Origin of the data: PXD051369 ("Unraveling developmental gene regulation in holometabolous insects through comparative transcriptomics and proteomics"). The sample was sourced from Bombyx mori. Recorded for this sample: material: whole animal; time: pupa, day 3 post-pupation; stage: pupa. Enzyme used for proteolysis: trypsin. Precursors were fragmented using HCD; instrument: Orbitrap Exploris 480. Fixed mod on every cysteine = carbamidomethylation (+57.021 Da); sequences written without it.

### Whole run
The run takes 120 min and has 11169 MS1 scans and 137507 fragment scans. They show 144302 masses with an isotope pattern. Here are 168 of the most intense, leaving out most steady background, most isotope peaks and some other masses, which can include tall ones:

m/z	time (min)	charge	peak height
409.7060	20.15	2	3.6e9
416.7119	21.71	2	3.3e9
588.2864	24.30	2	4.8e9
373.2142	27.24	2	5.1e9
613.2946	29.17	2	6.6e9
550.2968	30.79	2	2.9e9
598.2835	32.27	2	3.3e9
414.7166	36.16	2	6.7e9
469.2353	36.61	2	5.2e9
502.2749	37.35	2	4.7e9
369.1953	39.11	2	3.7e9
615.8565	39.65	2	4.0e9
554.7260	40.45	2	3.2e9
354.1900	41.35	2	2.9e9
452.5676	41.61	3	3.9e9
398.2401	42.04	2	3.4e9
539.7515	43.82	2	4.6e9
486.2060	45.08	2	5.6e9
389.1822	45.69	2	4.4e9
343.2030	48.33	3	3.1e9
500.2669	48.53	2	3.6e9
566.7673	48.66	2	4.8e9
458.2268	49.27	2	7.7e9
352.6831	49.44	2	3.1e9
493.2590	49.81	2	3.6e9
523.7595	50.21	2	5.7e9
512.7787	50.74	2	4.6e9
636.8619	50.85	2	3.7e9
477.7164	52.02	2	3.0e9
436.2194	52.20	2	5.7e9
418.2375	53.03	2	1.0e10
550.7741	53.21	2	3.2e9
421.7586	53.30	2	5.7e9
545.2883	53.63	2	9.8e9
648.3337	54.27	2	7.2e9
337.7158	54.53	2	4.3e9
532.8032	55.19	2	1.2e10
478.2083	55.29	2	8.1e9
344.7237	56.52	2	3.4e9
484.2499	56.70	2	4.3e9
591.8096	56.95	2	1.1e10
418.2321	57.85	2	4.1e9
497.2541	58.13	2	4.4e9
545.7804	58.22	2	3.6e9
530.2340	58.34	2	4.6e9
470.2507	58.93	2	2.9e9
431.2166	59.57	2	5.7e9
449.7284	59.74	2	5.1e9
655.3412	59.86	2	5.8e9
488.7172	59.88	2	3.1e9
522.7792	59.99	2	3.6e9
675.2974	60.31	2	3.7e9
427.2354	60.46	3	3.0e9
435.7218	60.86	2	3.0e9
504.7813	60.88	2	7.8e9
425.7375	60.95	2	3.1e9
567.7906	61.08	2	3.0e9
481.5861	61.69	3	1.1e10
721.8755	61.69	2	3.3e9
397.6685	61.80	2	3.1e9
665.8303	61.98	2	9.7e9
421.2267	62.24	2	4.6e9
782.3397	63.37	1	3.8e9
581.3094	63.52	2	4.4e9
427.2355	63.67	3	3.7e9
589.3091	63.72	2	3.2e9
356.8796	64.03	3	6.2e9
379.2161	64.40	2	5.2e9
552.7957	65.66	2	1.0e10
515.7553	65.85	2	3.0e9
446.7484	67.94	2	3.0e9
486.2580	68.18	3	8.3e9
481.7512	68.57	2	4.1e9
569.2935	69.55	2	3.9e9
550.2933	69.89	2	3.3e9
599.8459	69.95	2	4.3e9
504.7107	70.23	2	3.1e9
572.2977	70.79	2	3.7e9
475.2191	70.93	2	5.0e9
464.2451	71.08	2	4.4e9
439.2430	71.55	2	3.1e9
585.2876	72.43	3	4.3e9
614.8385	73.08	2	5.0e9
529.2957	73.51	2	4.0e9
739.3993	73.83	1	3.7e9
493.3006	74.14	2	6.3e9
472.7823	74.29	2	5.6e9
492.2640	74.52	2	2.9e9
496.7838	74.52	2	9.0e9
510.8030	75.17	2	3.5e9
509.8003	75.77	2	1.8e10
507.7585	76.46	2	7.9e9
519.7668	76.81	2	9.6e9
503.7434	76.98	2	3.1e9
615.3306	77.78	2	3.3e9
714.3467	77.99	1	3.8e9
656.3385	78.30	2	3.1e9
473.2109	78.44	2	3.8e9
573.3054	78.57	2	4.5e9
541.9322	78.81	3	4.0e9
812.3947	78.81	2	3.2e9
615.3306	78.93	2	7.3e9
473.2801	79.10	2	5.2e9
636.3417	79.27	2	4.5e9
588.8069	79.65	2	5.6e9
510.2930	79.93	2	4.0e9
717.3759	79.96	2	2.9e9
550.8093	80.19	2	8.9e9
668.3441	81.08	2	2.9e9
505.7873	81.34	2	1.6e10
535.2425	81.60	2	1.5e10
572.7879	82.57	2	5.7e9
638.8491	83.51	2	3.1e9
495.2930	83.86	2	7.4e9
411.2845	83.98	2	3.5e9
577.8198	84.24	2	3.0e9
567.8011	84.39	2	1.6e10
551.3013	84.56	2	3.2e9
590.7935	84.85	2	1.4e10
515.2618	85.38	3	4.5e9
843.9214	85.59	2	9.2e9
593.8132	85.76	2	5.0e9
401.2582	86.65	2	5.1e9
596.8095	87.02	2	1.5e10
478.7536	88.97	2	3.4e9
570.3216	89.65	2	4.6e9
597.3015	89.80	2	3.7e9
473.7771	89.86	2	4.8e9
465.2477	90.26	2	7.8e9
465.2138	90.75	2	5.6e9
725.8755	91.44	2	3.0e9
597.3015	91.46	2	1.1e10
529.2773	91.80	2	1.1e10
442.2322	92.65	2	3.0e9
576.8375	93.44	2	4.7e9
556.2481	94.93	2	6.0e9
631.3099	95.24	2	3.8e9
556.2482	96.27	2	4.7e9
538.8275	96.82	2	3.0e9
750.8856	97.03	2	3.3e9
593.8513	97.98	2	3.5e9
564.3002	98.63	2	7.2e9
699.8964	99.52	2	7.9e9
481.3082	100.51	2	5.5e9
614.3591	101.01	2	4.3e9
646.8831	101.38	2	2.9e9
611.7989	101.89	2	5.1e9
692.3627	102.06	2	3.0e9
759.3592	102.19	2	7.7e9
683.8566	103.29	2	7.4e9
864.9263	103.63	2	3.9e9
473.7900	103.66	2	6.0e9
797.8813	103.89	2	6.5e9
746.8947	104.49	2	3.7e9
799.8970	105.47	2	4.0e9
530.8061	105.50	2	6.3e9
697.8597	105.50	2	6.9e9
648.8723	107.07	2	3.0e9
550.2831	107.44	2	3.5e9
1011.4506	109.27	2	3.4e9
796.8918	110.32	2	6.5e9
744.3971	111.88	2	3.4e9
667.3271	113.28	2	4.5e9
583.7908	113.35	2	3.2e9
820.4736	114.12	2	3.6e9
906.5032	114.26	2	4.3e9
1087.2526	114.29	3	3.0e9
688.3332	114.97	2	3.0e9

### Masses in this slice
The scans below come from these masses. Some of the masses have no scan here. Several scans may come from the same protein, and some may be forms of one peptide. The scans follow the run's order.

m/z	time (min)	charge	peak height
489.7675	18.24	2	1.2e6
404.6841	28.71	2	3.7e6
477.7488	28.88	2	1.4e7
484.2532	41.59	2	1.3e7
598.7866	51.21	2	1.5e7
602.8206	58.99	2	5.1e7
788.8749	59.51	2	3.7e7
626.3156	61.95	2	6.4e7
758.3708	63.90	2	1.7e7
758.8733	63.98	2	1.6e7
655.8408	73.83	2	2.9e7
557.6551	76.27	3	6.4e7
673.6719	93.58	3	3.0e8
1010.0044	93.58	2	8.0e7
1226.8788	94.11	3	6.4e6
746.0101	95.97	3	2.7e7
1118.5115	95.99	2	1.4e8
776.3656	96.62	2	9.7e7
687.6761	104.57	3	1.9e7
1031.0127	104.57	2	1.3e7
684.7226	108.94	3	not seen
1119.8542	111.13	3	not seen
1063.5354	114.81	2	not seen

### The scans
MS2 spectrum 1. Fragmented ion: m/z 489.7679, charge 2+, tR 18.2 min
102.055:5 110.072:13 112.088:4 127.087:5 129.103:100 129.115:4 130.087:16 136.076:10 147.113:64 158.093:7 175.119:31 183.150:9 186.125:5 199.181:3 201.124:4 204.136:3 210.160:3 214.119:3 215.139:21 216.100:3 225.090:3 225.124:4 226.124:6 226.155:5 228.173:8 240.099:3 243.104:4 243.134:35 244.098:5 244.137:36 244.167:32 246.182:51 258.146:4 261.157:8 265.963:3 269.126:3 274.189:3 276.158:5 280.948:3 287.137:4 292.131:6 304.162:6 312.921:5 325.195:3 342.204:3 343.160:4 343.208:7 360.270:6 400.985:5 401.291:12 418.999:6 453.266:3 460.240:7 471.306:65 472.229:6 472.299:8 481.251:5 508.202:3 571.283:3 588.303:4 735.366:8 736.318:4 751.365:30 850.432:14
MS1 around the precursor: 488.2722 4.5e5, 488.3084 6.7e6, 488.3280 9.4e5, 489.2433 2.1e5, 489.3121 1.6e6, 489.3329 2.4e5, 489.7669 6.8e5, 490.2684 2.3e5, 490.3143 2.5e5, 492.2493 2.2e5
Peak labels:
y1-H2O 129.10
y1 147.11
y2 244.17
y6 751.37
y1-NH3 130.09
y7 850.43
immonium Y 136.08
b2 228.17
b6 735.37
y4 460.24
prec-NH3++ 481.25
y2-H2O 226.16
immonium E 102.06
y5 588.30
b2-H2O 210.16
int. YQSE 508.20
y5-NH3 571.28
Top hit: KVYQSEPK [0.99]

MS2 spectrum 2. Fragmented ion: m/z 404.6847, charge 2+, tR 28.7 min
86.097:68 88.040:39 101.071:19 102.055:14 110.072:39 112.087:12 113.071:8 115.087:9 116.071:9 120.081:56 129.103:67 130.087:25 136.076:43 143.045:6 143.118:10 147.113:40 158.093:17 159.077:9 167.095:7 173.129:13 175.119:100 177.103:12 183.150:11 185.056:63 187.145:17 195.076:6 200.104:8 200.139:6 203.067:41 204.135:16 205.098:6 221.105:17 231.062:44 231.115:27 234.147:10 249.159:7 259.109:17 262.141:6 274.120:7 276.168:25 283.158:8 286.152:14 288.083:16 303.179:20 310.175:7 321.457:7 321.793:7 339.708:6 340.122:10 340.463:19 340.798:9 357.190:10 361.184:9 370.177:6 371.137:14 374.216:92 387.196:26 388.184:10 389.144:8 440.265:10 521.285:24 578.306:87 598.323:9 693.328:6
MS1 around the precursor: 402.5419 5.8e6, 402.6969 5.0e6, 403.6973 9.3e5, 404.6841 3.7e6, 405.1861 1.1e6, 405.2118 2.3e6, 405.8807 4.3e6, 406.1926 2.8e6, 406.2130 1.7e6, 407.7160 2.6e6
Peak labels:
y1 175.12
y3 374.22
y5 578.31
immonium F 120.08
b2 231.06
a2 203.07
a1 88.04
y4 521.29
y2 303.18
immonium Q 101.07
y1-NH3 158.09
b3 288.08
y2-NH3 286.15
int. GF-CO 177.10
immonium R-NH3 112.09
y3-NH3 357.19
int. AQ 200.10
int. GF 205.10
y6 693.33
Top hit: DDGFAQR [0.99]

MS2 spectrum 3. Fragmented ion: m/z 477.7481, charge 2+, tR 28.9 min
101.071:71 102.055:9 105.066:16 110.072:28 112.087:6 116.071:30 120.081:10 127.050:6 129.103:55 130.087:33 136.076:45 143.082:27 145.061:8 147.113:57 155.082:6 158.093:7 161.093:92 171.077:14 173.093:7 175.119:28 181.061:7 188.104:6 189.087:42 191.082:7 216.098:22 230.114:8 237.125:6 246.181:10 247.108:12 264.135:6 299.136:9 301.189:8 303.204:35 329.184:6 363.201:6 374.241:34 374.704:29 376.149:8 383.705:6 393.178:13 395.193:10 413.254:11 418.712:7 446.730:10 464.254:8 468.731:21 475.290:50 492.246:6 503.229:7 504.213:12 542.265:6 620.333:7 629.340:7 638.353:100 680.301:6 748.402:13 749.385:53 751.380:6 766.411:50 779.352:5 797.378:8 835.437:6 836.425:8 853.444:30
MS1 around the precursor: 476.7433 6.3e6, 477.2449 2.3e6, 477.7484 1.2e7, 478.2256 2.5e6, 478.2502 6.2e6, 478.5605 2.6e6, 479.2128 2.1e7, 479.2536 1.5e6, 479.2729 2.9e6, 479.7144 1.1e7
Peak labels:
y6 638.35
a2 161.09
immonium Q 101.07
y1 147.11
y1-H2O 129.10
y7-NH3 749.39
y5 475.29
y7 766.41
immonium Y 136.08
b2 189.09
y3 303.20
y4 374.24
y1-NH3 130.09
y8 853.44
y7-H2O++ 374.70
int. SQ 216.10
b2-H2O 171.08
int. QYT 393.18
y7-H2O 748.40
y2 246.18
b3-H2O 299.14
int. TAG 230.11
y8-NH3 836.43
int. TA 173.09
y8-NH3++ 418.71
y8-H2O 835.44
int. TAGV 329.18
int. SQ-CO 188.10
int. TA-H2O 155.08
y7++ 383.71
Top hit: TSQYTAGVK [0.99]

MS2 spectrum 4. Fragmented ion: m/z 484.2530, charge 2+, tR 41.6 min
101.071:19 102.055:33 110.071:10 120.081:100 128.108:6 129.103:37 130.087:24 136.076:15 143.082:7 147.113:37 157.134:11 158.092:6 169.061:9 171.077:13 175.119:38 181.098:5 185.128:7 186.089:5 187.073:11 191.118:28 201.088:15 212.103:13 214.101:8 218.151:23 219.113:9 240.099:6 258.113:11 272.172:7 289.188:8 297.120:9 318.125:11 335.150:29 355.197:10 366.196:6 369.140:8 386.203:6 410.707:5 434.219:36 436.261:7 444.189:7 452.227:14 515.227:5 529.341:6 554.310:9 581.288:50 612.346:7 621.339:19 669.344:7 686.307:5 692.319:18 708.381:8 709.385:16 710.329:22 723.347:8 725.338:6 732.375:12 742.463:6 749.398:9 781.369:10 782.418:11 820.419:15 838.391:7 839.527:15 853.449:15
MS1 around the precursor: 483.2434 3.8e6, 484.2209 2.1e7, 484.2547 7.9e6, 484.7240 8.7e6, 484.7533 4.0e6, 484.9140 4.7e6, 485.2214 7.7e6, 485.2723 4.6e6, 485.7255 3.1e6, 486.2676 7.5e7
Peak labels:
immonium F 120.08
y1 147.11
y1-H2O 129.10
a2 191.12
y1-NH3 130.09
y2 218.15
immonium Q 101.07
y6 621.34
y7-NH3 732.38
b2 219.11
y7 749.40
y3 289.19
y4 436.26
b5-NH3 515.23
Top hit: FAQGQFAAK [0.99]
Another precursor seems to contribute: EGAEFVCR, charge 2, m/z 484.22; its peaks: y1 175.12, b2 187.07, y2 335.15, y3 434.22, y4 581.29, y5 710.33, y6 781.37, y7 838.39

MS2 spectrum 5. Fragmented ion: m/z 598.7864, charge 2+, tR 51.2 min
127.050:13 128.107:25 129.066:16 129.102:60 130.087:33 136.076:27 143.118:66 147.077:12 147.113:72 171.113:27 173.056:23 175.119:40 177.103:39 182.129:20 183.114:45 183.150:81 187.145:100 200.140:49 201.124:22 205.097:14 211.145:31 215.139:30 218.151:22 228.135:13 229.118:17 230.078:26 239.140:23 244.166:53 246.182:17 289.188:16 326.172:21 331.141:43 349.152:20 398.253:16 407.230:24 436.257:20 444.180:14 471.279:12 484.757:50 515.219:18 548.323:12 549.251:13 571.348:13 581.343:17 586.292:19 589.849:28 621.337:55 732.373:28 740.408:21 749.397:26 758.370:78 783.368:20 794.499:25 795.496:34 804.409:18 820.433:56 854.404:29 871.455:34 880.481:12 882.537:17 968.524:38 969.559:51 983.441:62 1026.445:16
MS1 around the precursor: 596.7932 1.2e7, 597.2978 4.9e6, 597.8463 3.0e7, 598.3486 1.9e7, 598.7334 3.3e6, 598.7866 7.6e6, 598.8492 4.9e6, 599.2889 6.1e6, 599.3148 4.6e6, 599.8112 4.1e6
Against scan 4, the neutral mass is about 229.07 Da heavier. Recurring here: that scan's y1, y2, y3, y4, y6 and y7.
Peak labels:
y1 147.11
y1-H2O 129.10
y8 820.43
y6 621.34
y2-H2O 200.14
y1-NH3 130.09
y7-NH3 732.37
y7 749.40
b3 230.08
b2 173.06
y2 218.15
y2-NH3 201.12
y4 436.26
y3 289.19
Top hit: GDGFAQGQFAAK [0.99]

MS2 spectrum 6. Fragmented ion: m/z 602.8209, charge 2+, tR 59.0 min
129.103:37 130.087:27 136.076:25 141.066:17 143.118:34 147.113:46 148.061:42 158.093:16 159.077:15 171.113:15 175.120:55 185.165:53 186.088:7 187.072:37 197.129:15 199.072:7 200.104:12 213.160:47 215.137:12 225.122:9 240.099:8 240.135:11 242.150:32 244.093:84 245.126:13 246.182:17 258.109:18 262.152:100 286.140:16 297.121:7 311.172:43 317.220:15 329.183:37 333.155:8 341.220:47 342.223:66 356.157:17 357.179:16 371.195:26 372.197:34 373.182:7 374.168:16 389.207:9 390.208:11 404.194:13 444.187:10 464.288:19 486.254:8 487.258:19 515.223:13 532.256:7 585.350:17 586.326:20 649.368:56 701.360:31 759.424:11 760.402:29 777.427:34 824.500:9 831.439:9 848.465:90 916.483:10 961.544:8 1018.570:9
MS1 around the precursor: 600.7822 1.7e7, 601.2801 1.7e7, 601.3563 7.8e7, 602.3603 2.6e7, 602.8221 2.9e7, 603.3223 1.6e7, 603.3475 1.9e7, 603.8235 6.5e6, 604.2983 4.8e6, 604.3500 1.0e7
Peak labels:
y8 848.47
b3 244.09
y6 649.37
y1 147.11
b2 187.07
a4 329.18
y1-H2O 129.10
y7 777.43
int. GLA 242.15
y7-NH3 760.40
y1-NH3 130.09
y4 464.29
y2 246.18
int. DGL 286.14
b4 357.18
y3 317.22
a2 159.08
int. GQFA 404.19
y10 1018.57
y8-NH3 831.44
int. GQF 333.16
y9 961.54
Top hit: ADGLAQGQFAVK [0.99]

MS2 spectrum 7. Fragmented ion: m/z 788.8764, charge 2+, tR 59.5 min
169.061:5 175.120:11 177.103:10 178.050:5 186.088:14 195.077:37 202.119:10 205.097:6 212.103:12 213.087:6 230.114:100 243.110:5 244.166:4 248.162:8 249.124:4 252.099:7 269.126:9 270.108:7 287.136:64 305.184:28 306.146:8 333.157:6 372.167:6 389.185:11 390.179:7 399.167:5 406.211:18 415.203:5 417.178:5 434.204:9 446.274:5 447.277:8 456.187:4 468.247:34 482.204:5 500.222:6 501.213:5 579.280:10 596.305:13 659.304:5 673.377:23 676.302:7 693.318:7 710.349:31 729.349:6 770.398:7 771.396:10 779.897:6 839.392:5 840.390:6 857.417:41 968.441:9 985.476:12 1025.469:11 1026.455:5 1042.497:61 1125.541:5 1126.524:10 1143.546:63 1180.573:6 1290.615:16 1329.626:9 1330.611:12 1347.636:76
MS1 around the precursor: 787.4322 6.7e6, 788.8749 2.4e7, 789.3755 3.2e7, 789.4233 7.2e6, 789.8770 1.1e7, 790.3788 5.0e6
Peak labels:
b2 230.11
y12 1347.64
b3 287.14
y10 1143.55
y9 1042.50
y7 857.42
y4 468.25
y6 710.35
y3 305.18
a4 406.21
y11 1290.62
int. QG 186.09
y5 596.31
y12-NH3 1330.61
y8 985.48
b2-H2O 212.10
y9-NH3 1025.47
a2 202.12
y5-NH3 579.28
int. GF-CO 177.10
y10-NH3 1126.52
b3-H2O 269.13
y8-NH3 968.44
y12-H2O 1329.63
b4 434.20
int. GFT 306.15
y2 248.16
b3-NH3 270.11
y6-NH3 693.32
int. QFN 390.18
b2-NH3 213.09
int. GF 205.10
y7-NH3 840.39
y13-H2O++ 729.35
int. QGF 333.16
b4-NH3 417.18
int. NQ 243.11
y10-H2O 1125.54
int. FT 249.12
Top hit: TQGFTGQFNQYGTK [0.99]

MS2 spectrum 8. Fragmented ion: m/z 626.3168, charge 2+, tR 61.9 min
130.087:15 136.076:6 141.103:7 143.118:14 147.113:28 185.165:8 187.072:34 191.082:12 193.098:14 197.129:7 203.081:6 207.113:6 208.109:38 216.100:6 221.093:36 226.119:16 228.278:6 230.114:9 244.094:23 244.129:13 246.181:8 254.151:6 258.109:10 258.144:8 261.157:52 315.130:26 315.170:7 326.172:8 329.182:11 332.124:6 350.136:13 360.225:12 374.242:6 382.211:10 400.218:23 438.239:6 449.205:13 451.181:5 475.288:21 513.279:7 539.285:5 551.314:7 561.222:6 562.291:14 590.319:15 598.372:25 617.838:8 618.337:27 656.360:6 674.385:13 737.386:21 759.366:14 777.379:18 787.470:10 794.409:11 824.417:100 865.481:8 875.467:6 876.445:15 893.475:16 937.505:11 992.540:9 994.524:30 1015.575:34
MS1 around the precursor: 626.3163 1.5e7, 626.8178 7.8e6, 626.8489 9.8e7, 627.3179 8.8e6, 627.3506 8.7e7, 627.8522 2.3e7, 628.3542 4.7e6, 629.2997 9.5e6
Peak labels:
y7 824.42
y9 994.52
y1 147.11
b4 315.13
int. GEG 244.09
y4 475.29
y6 737.39
y5 590.32
y1-NH3 130.09
y10++ 562.29
int. SFD 350.14
int. TQV 329.18
y8 937.51
b3 258.11
a3 230.11
y2 246.18
int. GIS 258.14
int. SFD-H2O 332.12
y3 374.24
int. SFDT 451.18
Top hit: AGEGISFDTQVK [0.99]

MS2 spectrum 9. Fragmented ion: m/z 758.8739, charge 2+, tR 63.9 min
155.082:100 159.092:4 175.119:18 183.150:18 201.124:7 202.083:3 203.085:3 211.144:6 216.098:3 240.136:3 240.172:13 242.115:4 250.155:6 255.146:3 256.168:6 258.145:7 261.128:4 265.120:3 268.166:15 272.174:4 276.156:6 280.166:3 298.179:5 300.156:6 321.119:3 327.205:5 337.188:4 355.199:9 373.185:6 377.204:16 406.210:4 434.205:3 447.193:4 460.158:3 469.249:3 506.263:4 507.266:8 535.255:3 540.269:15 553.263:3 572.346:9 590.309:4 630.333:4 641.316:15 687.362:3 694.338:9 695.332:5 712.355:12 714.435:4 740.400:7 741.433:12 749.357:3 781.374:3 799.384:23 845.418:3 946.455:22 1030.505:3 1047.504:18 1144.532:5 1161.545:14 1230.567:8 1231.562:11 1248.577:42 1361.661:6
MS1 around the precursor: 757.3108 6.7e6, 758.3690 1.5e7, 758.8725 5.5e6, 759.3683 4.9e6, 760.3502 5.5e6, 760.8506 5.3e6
Peak labels:
b2 155.08
y11 1248.58
y7 799.38
y8 946.46
y9 1047.50
int. PI-CO 183.15
y3 377.20
y4 540.27
b3 268.17
y5 641.32
y10 1161.55
a3 240.17
y6 712.36
y11-NH3 1231.56
y6-H2O 694.34
b4 355.20
y11-H2O 1230.57
y2-H2O 258.15
int. IS 201.12
y12 1361.66
b3-H2O 250.16
y2 276.16
int. PI 211.14
int. PIS 298.18
a4 327.21
y6-NH3 695.33
b4-H2O 337.19
int. PIS-H2O 280.17
int. NT 216.10
int. TY 265.12
int. SN 202.08
y7-H2O 781.37
b6-NH3 553.26
Top hit: GPISNTFSATYTEK at M+1 [0.99]

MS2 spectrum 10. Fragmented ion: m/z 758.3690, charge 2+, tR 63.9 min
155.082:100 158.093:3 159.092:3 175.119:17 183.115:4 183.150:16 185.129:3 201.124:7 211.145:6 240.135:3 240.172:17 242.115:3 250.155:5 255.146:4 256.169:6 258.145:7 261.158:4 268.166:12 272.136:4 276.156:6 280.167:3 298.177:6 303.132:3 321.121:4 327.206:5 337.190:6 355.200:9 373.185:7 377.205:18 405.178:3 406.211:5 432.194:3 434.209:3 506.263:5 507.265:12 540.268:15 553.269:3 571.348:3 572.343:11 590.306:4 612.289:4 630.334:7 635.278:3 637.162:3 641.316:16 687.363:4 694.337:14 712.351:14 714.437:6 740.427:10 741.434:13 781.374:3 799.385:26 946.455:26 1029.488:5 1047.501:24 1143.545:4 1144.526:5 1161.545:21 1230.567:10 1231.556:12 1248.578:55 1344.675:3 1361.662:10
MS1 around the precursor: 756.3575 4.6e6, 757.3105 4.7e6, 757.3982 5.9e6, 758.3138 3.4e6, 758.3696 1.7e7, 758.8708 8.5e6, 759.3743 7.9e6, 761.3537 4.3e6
Peak labels:
b2 155.08
y11 1248.58
y7 799.39
y8 946.46
y9 1047.50
y10 1161.55
y3 377.21
a3 240.17
int. PI-CO 183.15
y5 641.32
y4 540.27
y6 712.35
y6-H2O 694.34
b3 268.17
y11-NH3 1231.56
y12 1361.66
y11-H2O 1230.57
b4 355.20
int. IS 201.12
y2-H2O 258.15
b4-H2O 337.19
y2 276.16
int. PI 211.15
int. PIS 298.18
a4 327.21
y9-H2O 1029.49
y10-NH3 1144.53
b3-H2O 250.16
int. IS-H2O 183.12
int. SNT 303.13
int. PIS-H2O 280.17
y7-H2O 781.37
Top hit: GPISNTFSATYTEK [0.99]

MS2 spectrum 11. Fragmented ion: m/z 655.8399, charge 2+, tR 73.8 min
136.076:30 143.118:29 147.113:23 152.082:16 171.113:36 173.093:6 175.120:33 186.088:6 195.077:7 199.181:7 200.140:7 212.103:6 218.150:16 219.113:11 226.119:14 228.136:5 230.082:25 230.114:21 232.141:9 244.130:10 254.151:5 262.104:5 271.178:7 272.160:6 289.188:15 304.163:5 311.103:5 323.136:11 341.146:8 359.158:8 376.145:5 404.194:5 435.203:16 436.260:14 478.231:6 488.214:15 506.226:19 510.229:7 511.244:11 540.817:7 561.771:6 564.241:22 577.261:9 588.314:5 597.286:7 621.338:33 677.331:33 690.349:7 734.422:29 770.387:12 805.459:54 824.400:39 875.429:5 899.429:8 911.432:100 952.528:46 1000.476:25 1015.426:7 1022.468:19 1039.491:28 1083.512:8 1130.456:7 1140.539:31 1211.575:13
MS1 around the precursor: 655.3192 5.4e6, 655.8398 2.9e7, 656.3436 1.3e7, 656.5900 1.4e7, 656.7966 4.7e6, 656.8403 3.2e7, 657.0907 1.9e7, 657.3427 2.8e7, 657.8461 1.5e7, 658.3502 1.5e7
Peak labels:
y8 805.46
y9 952.53
y6 621.34
y7 734.42
y1 147.11
b4 506.23
y2 218.15
y3 289.19
b4-H2O 488.21
y4 436.26
b5 577.26
b3 359.16
b3-H2O 341.15
y2-H2O 200.14
y3-H2O 271.18
y10++ 540.82
b6 690.35
a4 478.23
y3-NH3 272.16
b8 875.43
int. GQFA 404.19
Top hit: DDKFALGQFAAK [0.99]
Another precursor seems to contribute: VATQSFLEMER, charge 2, m/z 655.83; its peaks: b2 171.11, y1 175.12, y2 304.16, y3 435.20, y5 677.33, y6 824.40, y7 911.43, y8 1039.49, y9 1140.54, y10 1211.58

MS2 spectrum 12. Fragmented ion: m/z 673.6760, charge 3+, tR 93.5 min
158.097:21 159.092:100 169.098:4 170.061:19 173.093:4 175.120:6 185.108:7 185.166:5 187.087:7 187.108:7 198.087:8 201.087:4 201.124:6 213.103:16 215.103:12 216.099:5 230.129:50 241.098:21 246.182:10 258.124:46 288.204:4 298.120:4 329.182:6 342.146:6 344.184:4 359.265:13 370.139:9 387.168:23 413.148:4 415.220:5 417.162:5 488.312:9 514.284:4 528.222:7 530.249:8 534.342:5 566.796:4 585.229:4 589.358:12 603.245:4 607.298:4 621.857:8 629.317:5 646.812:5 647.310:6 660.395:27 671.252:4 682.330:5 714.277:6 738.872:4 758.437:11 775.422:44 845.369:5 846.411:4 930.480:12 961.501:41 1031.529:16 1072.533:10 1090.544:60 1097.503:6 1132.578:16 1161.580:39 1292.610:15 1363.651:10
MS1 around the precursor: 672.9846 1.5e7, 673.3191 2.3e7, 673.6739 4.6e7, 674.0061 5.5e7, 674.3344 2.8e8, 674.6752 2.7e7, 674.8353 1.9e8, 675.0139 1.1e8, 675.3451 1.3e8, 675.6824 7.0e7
Peak labels:
y9 1031.53
y10 1132.58
y11 1292.61
y8 930.48
b2 215.10
y6 758.44
y12 1363.65
a2 187.11
y1 175.12
y11++ iso1 647.31
y12++ 682.33
y11++ 646.81
y4 534.34
y2 288.20
y10++ 566.80
y16++ 846.41
y13++ 738.87
Top hit: VDIGSALACTTGDSHFVLR [0.90]
Another precursor seems to contribute: WAEWDATELVK, charge 2, m/z 674.33; its peaks: y2 246.18, b2 258.12, y3 359.27, b3 387.17, y4 488.31, y5 589.36, y6 660.40, y7 775.42, y8 961.50, y9 1090.54, y10 1161.58

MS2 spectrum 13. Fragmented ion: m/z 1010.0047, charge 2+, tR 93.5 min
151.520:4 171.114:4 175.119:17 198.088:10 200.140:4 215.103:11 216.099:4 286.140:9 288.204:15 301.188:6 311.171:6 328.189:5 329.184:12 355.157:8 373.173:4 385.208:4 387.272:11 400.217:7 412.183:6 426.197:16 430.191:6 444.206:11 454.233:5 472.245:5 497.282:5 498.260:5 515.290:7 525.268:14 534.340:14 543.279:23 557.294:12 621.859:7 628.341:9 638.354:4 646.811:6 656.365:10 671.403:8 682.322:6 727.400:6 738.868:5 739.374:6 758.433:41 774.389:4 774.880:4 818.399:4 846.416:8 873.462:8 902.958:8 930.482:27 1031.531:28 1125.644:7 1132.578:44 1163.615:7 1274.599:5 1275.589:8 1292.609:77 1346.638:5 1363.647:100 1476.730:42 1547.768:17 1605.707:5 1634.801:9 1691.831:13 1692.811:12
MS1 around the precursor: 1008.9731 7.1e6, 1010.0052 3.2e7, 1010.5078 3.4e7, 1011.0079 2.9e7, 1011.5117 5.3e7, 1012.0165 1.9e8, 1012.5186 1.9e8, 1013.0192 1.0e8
Same neutral mass as scan 12, in a different charge state and at about the same time. Shared peaks include that scan's y9, y10, y11, y11++, y12, y12++, y13++ and y16++.
Peak labels:
y12 1363.65
y11 1292.61
y10 1132.58
y13 1476.73
y6 758.43
y9 1031.53
y8 930.48
b6 543.28
y1 175.12
y14 1547.77
y2 288.20
y4 534.34
b6-H2O 525.27
y16 1691.83
int. IGSA 329.18
y3 387.27
b2 215.10
int. GSA-H2O 198.09
b7 656.37
int. DIG 286.14
y15 1634.80
y5 671.40
y16++ 846.42
y17++ 902.96
y7 873.46
y11-NH3 1275.59
y11++ 646.81
y12++ 682.32
y13++ iso1 739.37
b8 727.40
y13++ 738.87
b5 472.25
b5-H2O 454.23
y11-H2O 1274.60
b3 328.19
int. DIGS 373.17
b4 385.21
int. GSA 216.10
b7-H2O 638.35
int. IG 171.11
y14++ 774.39
Top hit: VDIGSALACTTGDSHFVLR [0.99]

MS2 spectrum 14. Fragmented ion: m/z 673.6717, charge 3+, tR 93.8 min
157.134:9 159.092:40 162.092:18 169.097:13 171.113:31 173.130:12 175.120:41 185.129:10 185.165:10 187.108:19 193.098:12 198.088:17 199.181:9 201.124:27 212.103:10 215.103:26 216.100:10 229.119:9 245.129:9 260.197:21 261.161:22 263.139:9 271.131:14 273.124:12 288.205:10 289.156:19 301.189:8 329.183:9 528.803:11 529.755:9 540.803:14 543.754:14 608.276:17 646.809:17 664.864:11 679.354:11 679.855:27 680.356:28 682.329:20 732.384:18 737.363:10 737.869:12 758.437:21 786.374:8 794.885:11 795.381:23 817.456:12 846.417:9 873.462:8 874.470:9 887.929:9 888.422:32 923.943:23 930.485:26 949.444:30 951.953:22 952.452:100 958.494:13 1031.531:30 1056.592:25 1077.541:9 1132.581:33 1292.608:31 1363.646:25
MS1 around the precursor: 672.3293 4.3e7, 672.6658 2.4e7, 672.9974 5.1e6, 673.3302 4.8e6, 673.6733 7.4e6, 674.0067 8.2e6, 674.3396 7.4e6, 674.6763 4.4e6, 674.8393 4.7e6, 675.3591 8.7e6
Same neutral mass as scan 13, at another charge and at about the same time. The peaks in common include scan 13's y8, y9, y10, y11, y11++, y12, y12++ and y16++.
Peak labels:
y1 175.12
y10 1132.58
y11 1292.61
y9 1031.53
y8 930.49
b2 215.10
y12 1363.65
y18-NH3++ 951.95
y6 758.44
y12++ 682.33
a2 187.11
int. GSA-H2O 198.09
y11++ 646.81
int. GSA 216.10
y2 288.21
y7 iso1 874.47
y16++ 846.42
int. IGSA 329.18
y7 873.46
Top hit: VDIGSALACTTGDSHFVLR [0.99]

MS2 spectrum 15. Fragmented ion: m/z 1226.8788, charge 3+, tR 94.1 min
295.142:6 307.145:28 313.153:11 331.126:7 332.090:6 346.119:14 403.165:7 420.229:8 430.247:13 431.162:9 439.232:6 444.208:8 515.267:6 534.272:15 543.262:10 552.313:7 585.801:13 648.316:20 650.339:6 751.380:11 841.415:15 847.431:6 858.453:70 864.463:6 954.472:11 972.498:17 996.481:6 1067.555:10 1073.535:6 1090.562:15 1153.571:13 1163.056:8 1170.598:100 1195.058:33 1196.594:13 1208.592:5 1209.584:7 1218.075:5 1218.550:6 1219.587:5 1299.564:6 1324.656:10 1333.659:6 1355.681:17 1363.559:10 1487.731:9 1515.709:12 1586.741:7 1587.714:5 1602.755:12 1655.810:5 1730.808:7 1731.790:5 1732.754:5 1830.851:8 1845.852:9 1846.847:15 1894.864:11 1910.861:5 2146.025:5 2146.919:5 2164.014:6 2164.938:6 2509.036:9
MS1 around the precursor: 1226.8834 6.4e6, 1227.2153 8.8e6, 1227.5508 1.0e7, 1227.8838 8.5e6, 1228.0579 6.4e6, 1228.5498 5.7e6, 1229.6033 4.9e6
Peak labels:
y10 1170.60
y7 858.45
y2 307.15
y5 648.32
y12 1355.68
y8 972.50
y4 534.27
b15 iso1 1846.85
int. CGQ 346.12
y10++ 585.80
y10-NH3 1153.57
b10 1196.59
y13 1515.71
b13 1602.76
b8 954.47
int. PTN 313.15
b9 1067.56
b11 1324.66
b12 1487.73
b21 2509.04
b15 1845.85
b4 444.21
y3 420.23
int. PLNNI 552.31
b14 1730.81
y14 1586.74
int. SQD 331.13
y9 1073.54
int. NPLN 439.23
int. PTN-H2O 295.14
b18-NH3 2146.92
Top hit: LSQDYPHLLEQYDQDSCACGQPTNPLNNICK [0.99]

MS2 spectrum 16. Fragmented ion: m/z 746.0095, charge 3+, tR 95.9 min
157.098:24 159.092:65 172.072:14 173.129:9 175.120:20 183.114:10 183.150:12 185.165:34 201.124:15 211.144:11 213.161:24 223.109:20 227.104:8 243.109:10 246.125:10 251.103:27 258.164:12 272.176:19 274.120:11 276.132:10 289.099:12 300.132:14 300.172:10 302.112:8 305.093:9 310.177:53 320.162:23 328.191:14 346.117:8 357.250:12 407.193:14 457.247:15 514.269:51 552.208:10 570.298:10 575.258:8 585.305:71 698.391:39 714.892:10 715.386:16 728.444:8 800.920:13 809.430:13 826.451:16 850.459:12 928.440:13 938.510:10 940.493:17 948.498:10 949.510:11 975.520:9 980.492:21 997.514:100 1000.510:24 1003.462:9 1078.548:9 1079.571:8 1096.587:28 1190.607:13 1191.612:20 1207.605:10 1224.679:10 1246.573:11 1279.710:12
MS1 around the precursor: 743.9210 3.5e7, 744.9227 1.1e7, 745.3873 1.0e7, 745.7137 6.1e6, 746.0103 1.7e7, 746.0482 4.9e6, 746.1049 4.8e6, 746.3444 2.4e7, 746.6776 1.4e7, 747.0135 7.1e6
Peak labels:
y9 997.51
y5 585.31
immonium W 159.09
y2 310.18
y4 514.27
y6 698.39
y10 1096.59
int. YS 251.10
b2 157.10
b3 320.16
y9-NH3 980.49
int. YS-CO 223.11
y8 940.49
y7 826.45
y3 457.25
b4 407.19
int. GN 172.07
int. GNQ 300.13
y7-NH3 809.43
int. CQ 289.10
int. SW 274.12
y11-NH3 1207.61
int. SW-CO 246.13
int. YSWD 552.21
int. NQ 243.11
int. SGC 305.09
b5-H2O 575.26
int. GCQ 346.12
Top hit: GVYSWDSGCQVGNQIAGFYK [0.99]

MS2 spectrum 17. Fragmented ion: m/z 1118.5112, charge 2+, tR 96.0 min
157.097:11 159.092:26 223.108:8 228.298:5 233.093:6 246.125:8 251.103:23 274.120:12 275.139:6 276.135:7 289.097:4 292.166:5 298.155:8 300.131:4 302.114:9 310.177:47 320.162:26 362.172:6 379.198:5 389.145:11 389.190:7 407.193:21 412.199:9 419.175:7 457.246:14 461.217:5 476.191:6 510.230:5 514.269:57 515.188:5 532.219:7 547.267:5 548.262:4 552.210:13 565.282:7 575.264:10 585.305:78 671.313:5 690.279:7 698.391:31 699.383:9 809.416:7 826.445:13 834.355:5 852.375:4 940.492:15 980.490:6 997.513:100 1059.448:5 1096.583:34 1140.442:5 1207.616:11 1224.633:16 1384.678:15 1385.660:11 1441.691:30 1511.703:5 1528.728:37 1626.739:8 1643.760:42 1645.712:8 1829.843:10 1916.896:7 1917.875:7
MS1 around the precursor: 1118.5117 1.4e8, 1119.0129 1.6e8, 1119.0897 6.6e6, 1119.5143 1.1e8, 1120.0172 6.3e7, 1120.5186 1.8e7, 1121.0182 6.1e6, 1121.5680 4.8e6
Same neutral mass as scan 16, in a different charge state and at about the same time. Shared peaks include scan 16's y3, y4, y5, y6, y7, y8, y9 and y10.
Peak labels:
y9 997.51
y5 585.31
y4 514.27
y2 310.18
y15 1643.76
y14 1528.73
y10 1096.58
y6 698.39
y13 1441.69
b3 320.16
immonium W 159.09
int. YS 251.10
b4 407.19
y11 1224.63
y8 940.49
y12 1384.68
y3 457.25
int. YSWD 552.21
y7 826.45
int. SW 274.12
int. SWD 389.15
b2 157.10
y11-NH3 1207.62
y16 1829.84
b5-H2O 575.26
int. WD 302.11
y15-NH3 1626.74
int. YS-CO 223.11
int. SW-CO 246.13
y7-NH3 809.42
int. AGF 276.14
y9-NH3 980.49
int. YS-H2O 233.09
a3 292.17
y14-NH3 1511.70
a4 379.20
b10 1140.44
int. GNQ 300.13
int. CQ 289.10
Top hit: GVYSWDSGCQVGNQIAGFYK [0.99]

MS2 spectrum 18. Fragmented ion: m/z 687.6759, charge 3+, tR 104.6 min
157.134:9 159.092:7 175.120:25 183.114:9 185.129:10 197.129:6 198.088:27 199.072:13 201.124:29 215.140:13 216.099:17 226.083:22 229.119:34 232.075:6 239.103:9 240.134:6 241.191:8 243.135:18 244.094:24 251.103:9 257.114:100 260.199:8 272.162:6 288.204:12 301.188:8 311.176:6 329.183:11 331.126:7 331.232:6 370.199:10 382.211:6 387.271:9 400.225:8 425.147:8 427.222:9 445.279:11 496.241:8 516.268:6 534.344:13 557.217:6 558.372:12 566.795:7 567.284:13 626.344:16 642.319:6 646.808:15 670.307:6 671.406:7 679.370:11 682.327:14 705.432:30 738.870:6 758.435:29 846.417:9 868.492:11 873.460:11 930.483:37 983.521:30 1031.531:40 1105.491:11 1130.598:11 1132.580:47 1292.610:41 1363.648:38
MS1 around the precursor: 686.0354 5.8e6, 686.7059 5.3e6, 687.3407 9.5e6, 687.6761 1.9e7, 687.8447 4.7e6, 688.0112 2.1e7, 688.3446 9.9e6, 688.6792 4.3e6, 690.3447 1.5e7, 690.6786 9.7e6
Compared with scan 12, the neutral mass is about 42.00 Da heavier. Shared peaks include scan 12's y10, y10++, y11, y11++, y12, y12++, y13++ and y16++.
Peak labels:
b2 257.11
y10 1132.58
y11 1292.61
y9 1031.53
y12 1363.65
y8 930.48
a2 229.12
y6 758.44
int. GSA-H2O 198.09
y1 175.12
int. GSA 216.10
y11++ 646.81
y12++ 682.33
b6-H2O 567.28
y4 534.34
y2 288.20
int. IGSA 329.18
y7 873.46
b3 370.20
int. AL 185.13
int. AL-CO 157.13
y16++ 846.42
y3 387.27
b4 427.22
b2-H2O 239.10
b5-H2O 496.24
y10++ 566.80
y5 671.41
y13++ 738.87
int. AC 232.08
y9++ 516.27
int. SAL 272.16
Top hit: [Acetyl]-VDIGSALACTTGDSHFVLR [0.85]; alternatively something else [0.15]

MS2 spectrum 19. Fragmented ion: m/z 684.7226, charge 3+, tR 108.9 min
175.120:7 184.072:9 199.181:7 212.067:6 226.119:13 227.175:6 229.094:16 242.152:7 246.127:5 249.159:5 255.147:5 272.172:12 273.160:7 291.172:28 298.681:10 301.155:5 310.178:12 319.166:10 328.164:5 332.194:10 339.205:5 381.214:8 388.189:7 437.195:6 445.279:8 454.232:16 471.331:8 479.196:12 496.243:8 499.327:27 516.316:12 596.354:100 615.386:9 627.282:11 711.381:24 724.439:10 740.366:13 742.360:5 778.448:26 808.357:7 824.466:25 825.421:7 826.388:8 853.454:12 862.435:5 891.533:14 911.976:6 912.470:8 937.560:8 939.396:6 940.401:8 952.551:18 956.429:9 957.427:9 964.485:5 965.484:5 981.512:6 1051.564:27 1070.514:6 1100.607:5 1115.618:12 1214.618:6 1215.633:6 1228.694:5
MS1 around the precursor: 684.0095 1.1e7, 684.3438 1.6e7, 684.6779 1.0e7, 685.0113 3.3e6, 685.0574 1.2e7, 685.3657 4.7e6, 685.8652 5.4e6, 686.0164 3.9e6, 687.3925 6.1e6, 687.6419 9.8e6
Peak labels:
y5 596.35
b5 499.33
y7 824.47
y6 711.38
b9 952.55
int. PQID 454.23
b10 1115.62
y2 272.17
y5++ 298.68
b7 724.44
a5 471.33
y8 937.56
y1 175.12
y10 1215.63
y9 1100.61
b11 1228.69
int. IPQ 339.21
y2-NH3 255.15
Top hit: KLSGIPQIDYLLDPNLPR [0.99]
Another precursor seems to contribute: NNVERPDMIQLLMDAYK, charge 3, m/z 684.01; its peaks: b2 229.09, y2 310.18, b3 328.16, y3 381.21, y4 496.24, y5 627.28, y6 740.37, y7 853.45, b8 956.43, y8 981.51

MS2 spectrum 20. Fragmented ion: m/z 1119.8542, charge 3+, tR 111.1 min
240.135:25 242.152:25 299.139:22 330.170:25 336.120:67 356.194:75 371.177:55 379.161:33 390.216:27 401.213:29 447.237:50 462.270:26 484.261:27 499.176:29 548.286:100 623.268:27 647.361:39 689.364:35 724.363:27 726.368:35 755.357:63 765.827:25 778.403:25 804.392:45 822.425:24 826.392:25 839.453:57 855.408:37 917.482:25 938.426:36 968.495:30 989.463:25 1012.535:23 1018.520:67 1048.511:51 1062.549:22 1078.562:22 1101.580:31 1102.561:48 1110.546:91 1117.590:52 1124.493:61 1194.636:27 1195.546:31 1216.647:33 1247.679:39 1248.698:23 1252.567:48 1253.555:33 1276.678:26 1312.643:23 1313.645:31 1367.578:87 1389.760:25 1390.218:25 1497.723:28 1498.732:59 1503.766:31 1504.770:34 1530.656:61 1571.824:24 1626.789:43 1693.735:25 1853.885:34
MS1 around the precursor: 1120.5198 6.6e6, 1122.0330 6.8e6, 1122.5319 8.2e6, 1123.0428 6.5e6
Peak labels:
y5 548.29
y13 1367.58
b3 356.19
int. YN[Deamidated]G 336.12
y10 1124.49
y14 1530.66
b7 839.45
int. PIC 371.18
b11-H2O 1117.59
y4 447.24
y12 1252.57
y6 647.36
y8 938.43
b6 726.37
y11 1195.55
int. PICL 484.26
y3 390.22
y15 1693.74
int. PAA 240.14
y7 778.40
int. TLD 330.17
y14++ 765.83
b7-NH3 822.43
b10 1078.56
Top hit: NIQPICLPAAGETLDAYYN[Deamidated]GAGECMVTGWGK [0.90]

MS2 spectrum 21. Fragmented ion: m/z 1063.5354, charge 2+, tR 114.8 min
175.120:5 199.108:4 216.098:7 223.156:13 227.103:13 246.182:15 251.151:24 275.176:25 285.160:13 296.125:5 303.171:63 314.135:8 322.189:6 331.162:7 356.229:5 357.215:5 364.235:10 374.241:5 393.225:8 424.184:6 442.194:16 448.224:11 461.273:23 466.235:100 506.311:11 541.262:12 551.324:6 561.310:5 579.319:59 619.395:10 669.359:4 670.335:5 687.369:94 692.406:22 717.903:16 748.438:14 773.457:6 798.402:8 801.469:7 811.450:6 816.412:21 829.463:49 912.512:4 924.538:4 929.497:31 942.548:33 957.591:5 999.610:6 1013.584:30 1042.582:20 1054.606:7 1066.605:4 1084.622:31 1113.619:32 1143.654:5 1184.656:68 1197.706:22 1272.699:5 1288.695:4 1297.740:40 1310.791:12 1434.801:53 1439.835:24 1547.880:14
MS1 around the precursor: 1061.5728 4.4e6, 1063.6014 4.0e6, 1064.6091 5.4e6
Peak labels:
y7 773.46
y1 175.12
y10 1143.65
y11 1272.70
Top hit: FDIEWYEWAIGLIESVR [0.90]

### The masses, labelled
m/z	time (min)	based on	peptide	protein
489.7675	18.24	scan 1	KVYQSEPK	Peptidase S1 domain-containing protein (A0A8R2AL68)
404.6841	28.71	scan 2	DDGFAQR	Peptidase S1 domain-containing protein (A0A8R2AL68)
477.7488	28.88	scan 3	TSQYTAGVK	Peptidase S1 domain-containing protein (A0A8R2AL68)
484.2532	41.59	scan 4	FAQGQFAAK	Peptidase S1 domain-containing protein (A0A8R2AL68)
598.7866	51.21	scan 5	GDGFAQGQFAAK	Peptidase S1 domain-containing protein (A0A8R2AL68)
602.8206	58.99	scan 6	ADGLAQGQFAVK	Peptidase S1 domain-containing protein (A0A8R2AL68)
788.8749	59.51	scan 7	TQGFTGQFNQYGTK	Peptidase S1 domain-containing protein (A0A8R2AL68)
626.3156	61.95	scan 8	AGEGISFDTQVK	Peptidase S1 domain-containing protein (A0A8R2AL68)
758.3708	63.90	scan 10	GPISNTFSATYTEK	Peptidase S1 domain-containing protein (A0A8R2AL68)
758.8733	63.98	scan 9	GPISNTFSATYTEK at M+1	Peptidase S1 domain-containing protein (A0A8R2AL68)
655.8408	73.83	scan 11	DDKFALGQFAAK	Peptidase S1 domain-containing protein (A0A8R2AL68)
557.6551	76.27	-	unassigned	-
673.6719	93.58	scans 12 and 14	VDIGSALACTTGDSHFVLR	Peptidase S1 domain-containing protein (A0A8R2AL68)
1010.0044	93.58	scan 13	VDIGSALACTTGDSHFVLR	Peptidase S1 domain-containing protein (A0A8R2AL68)
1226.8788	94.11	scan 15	LSQDYPHLLEQYDQDSCACGQPTNPLNNICK	Peptidase S1 domain-containing protein (A0A8R2AL68)
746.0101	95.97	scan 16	GVYSWDSGCQVGNQIAGFYK	Peptidase S1 domain-containing protein (A0A8R2AL68)
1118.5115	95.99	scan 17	GVYSWDSGCQVGNQIAGFYK	Peptidase S1 domain-containing protein (A0A8R2AL68)
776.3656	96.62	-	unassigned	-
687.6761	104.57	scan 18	[Acetyl]-VDIGSALACTTGDSHFVLR	Peptidase S1 domain-containing protein (A0A8R2AL68)
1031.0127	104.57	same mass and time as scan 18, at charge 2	[Acetyl]-VDIGSALACTTGDSHFVLR	Peptidase S1 domain-containing protein (A0A8R2AL68)
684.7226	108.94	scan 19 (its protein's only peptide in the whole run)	KLSGIPQIDYLLDPNLPR	Chitin-binding type-2 domain-containing protein (A0A8R2G923) (rests on one peptide)
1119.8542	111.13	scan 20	NIQPICLPAAGETLDAYYN[Deamidated]GAGECMVTGWGK	Peptidase S1 domain-containing protein (A0A8R2AL68)
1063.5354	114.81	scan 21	FDIEWYEWAIGLIESVR	Peptidase S1 domain-containing protein (A0A8R2AL68)

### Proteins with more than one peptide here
- Scans 1, 2, 3, 4, 5, 6, 7, 8, 9, 10, 11, 12, 13, 14, 15, 16, 17, 18, 20 and 21: 15 peptides of Peptidase S1 domain-containing protein (A0A8R2AL68). These scans cover residues 1408-1438, 1467-1553, 1577-1585, 1595-1613, 1619-1642, 1659-1672 and 1678-1711 of its 1818 residues.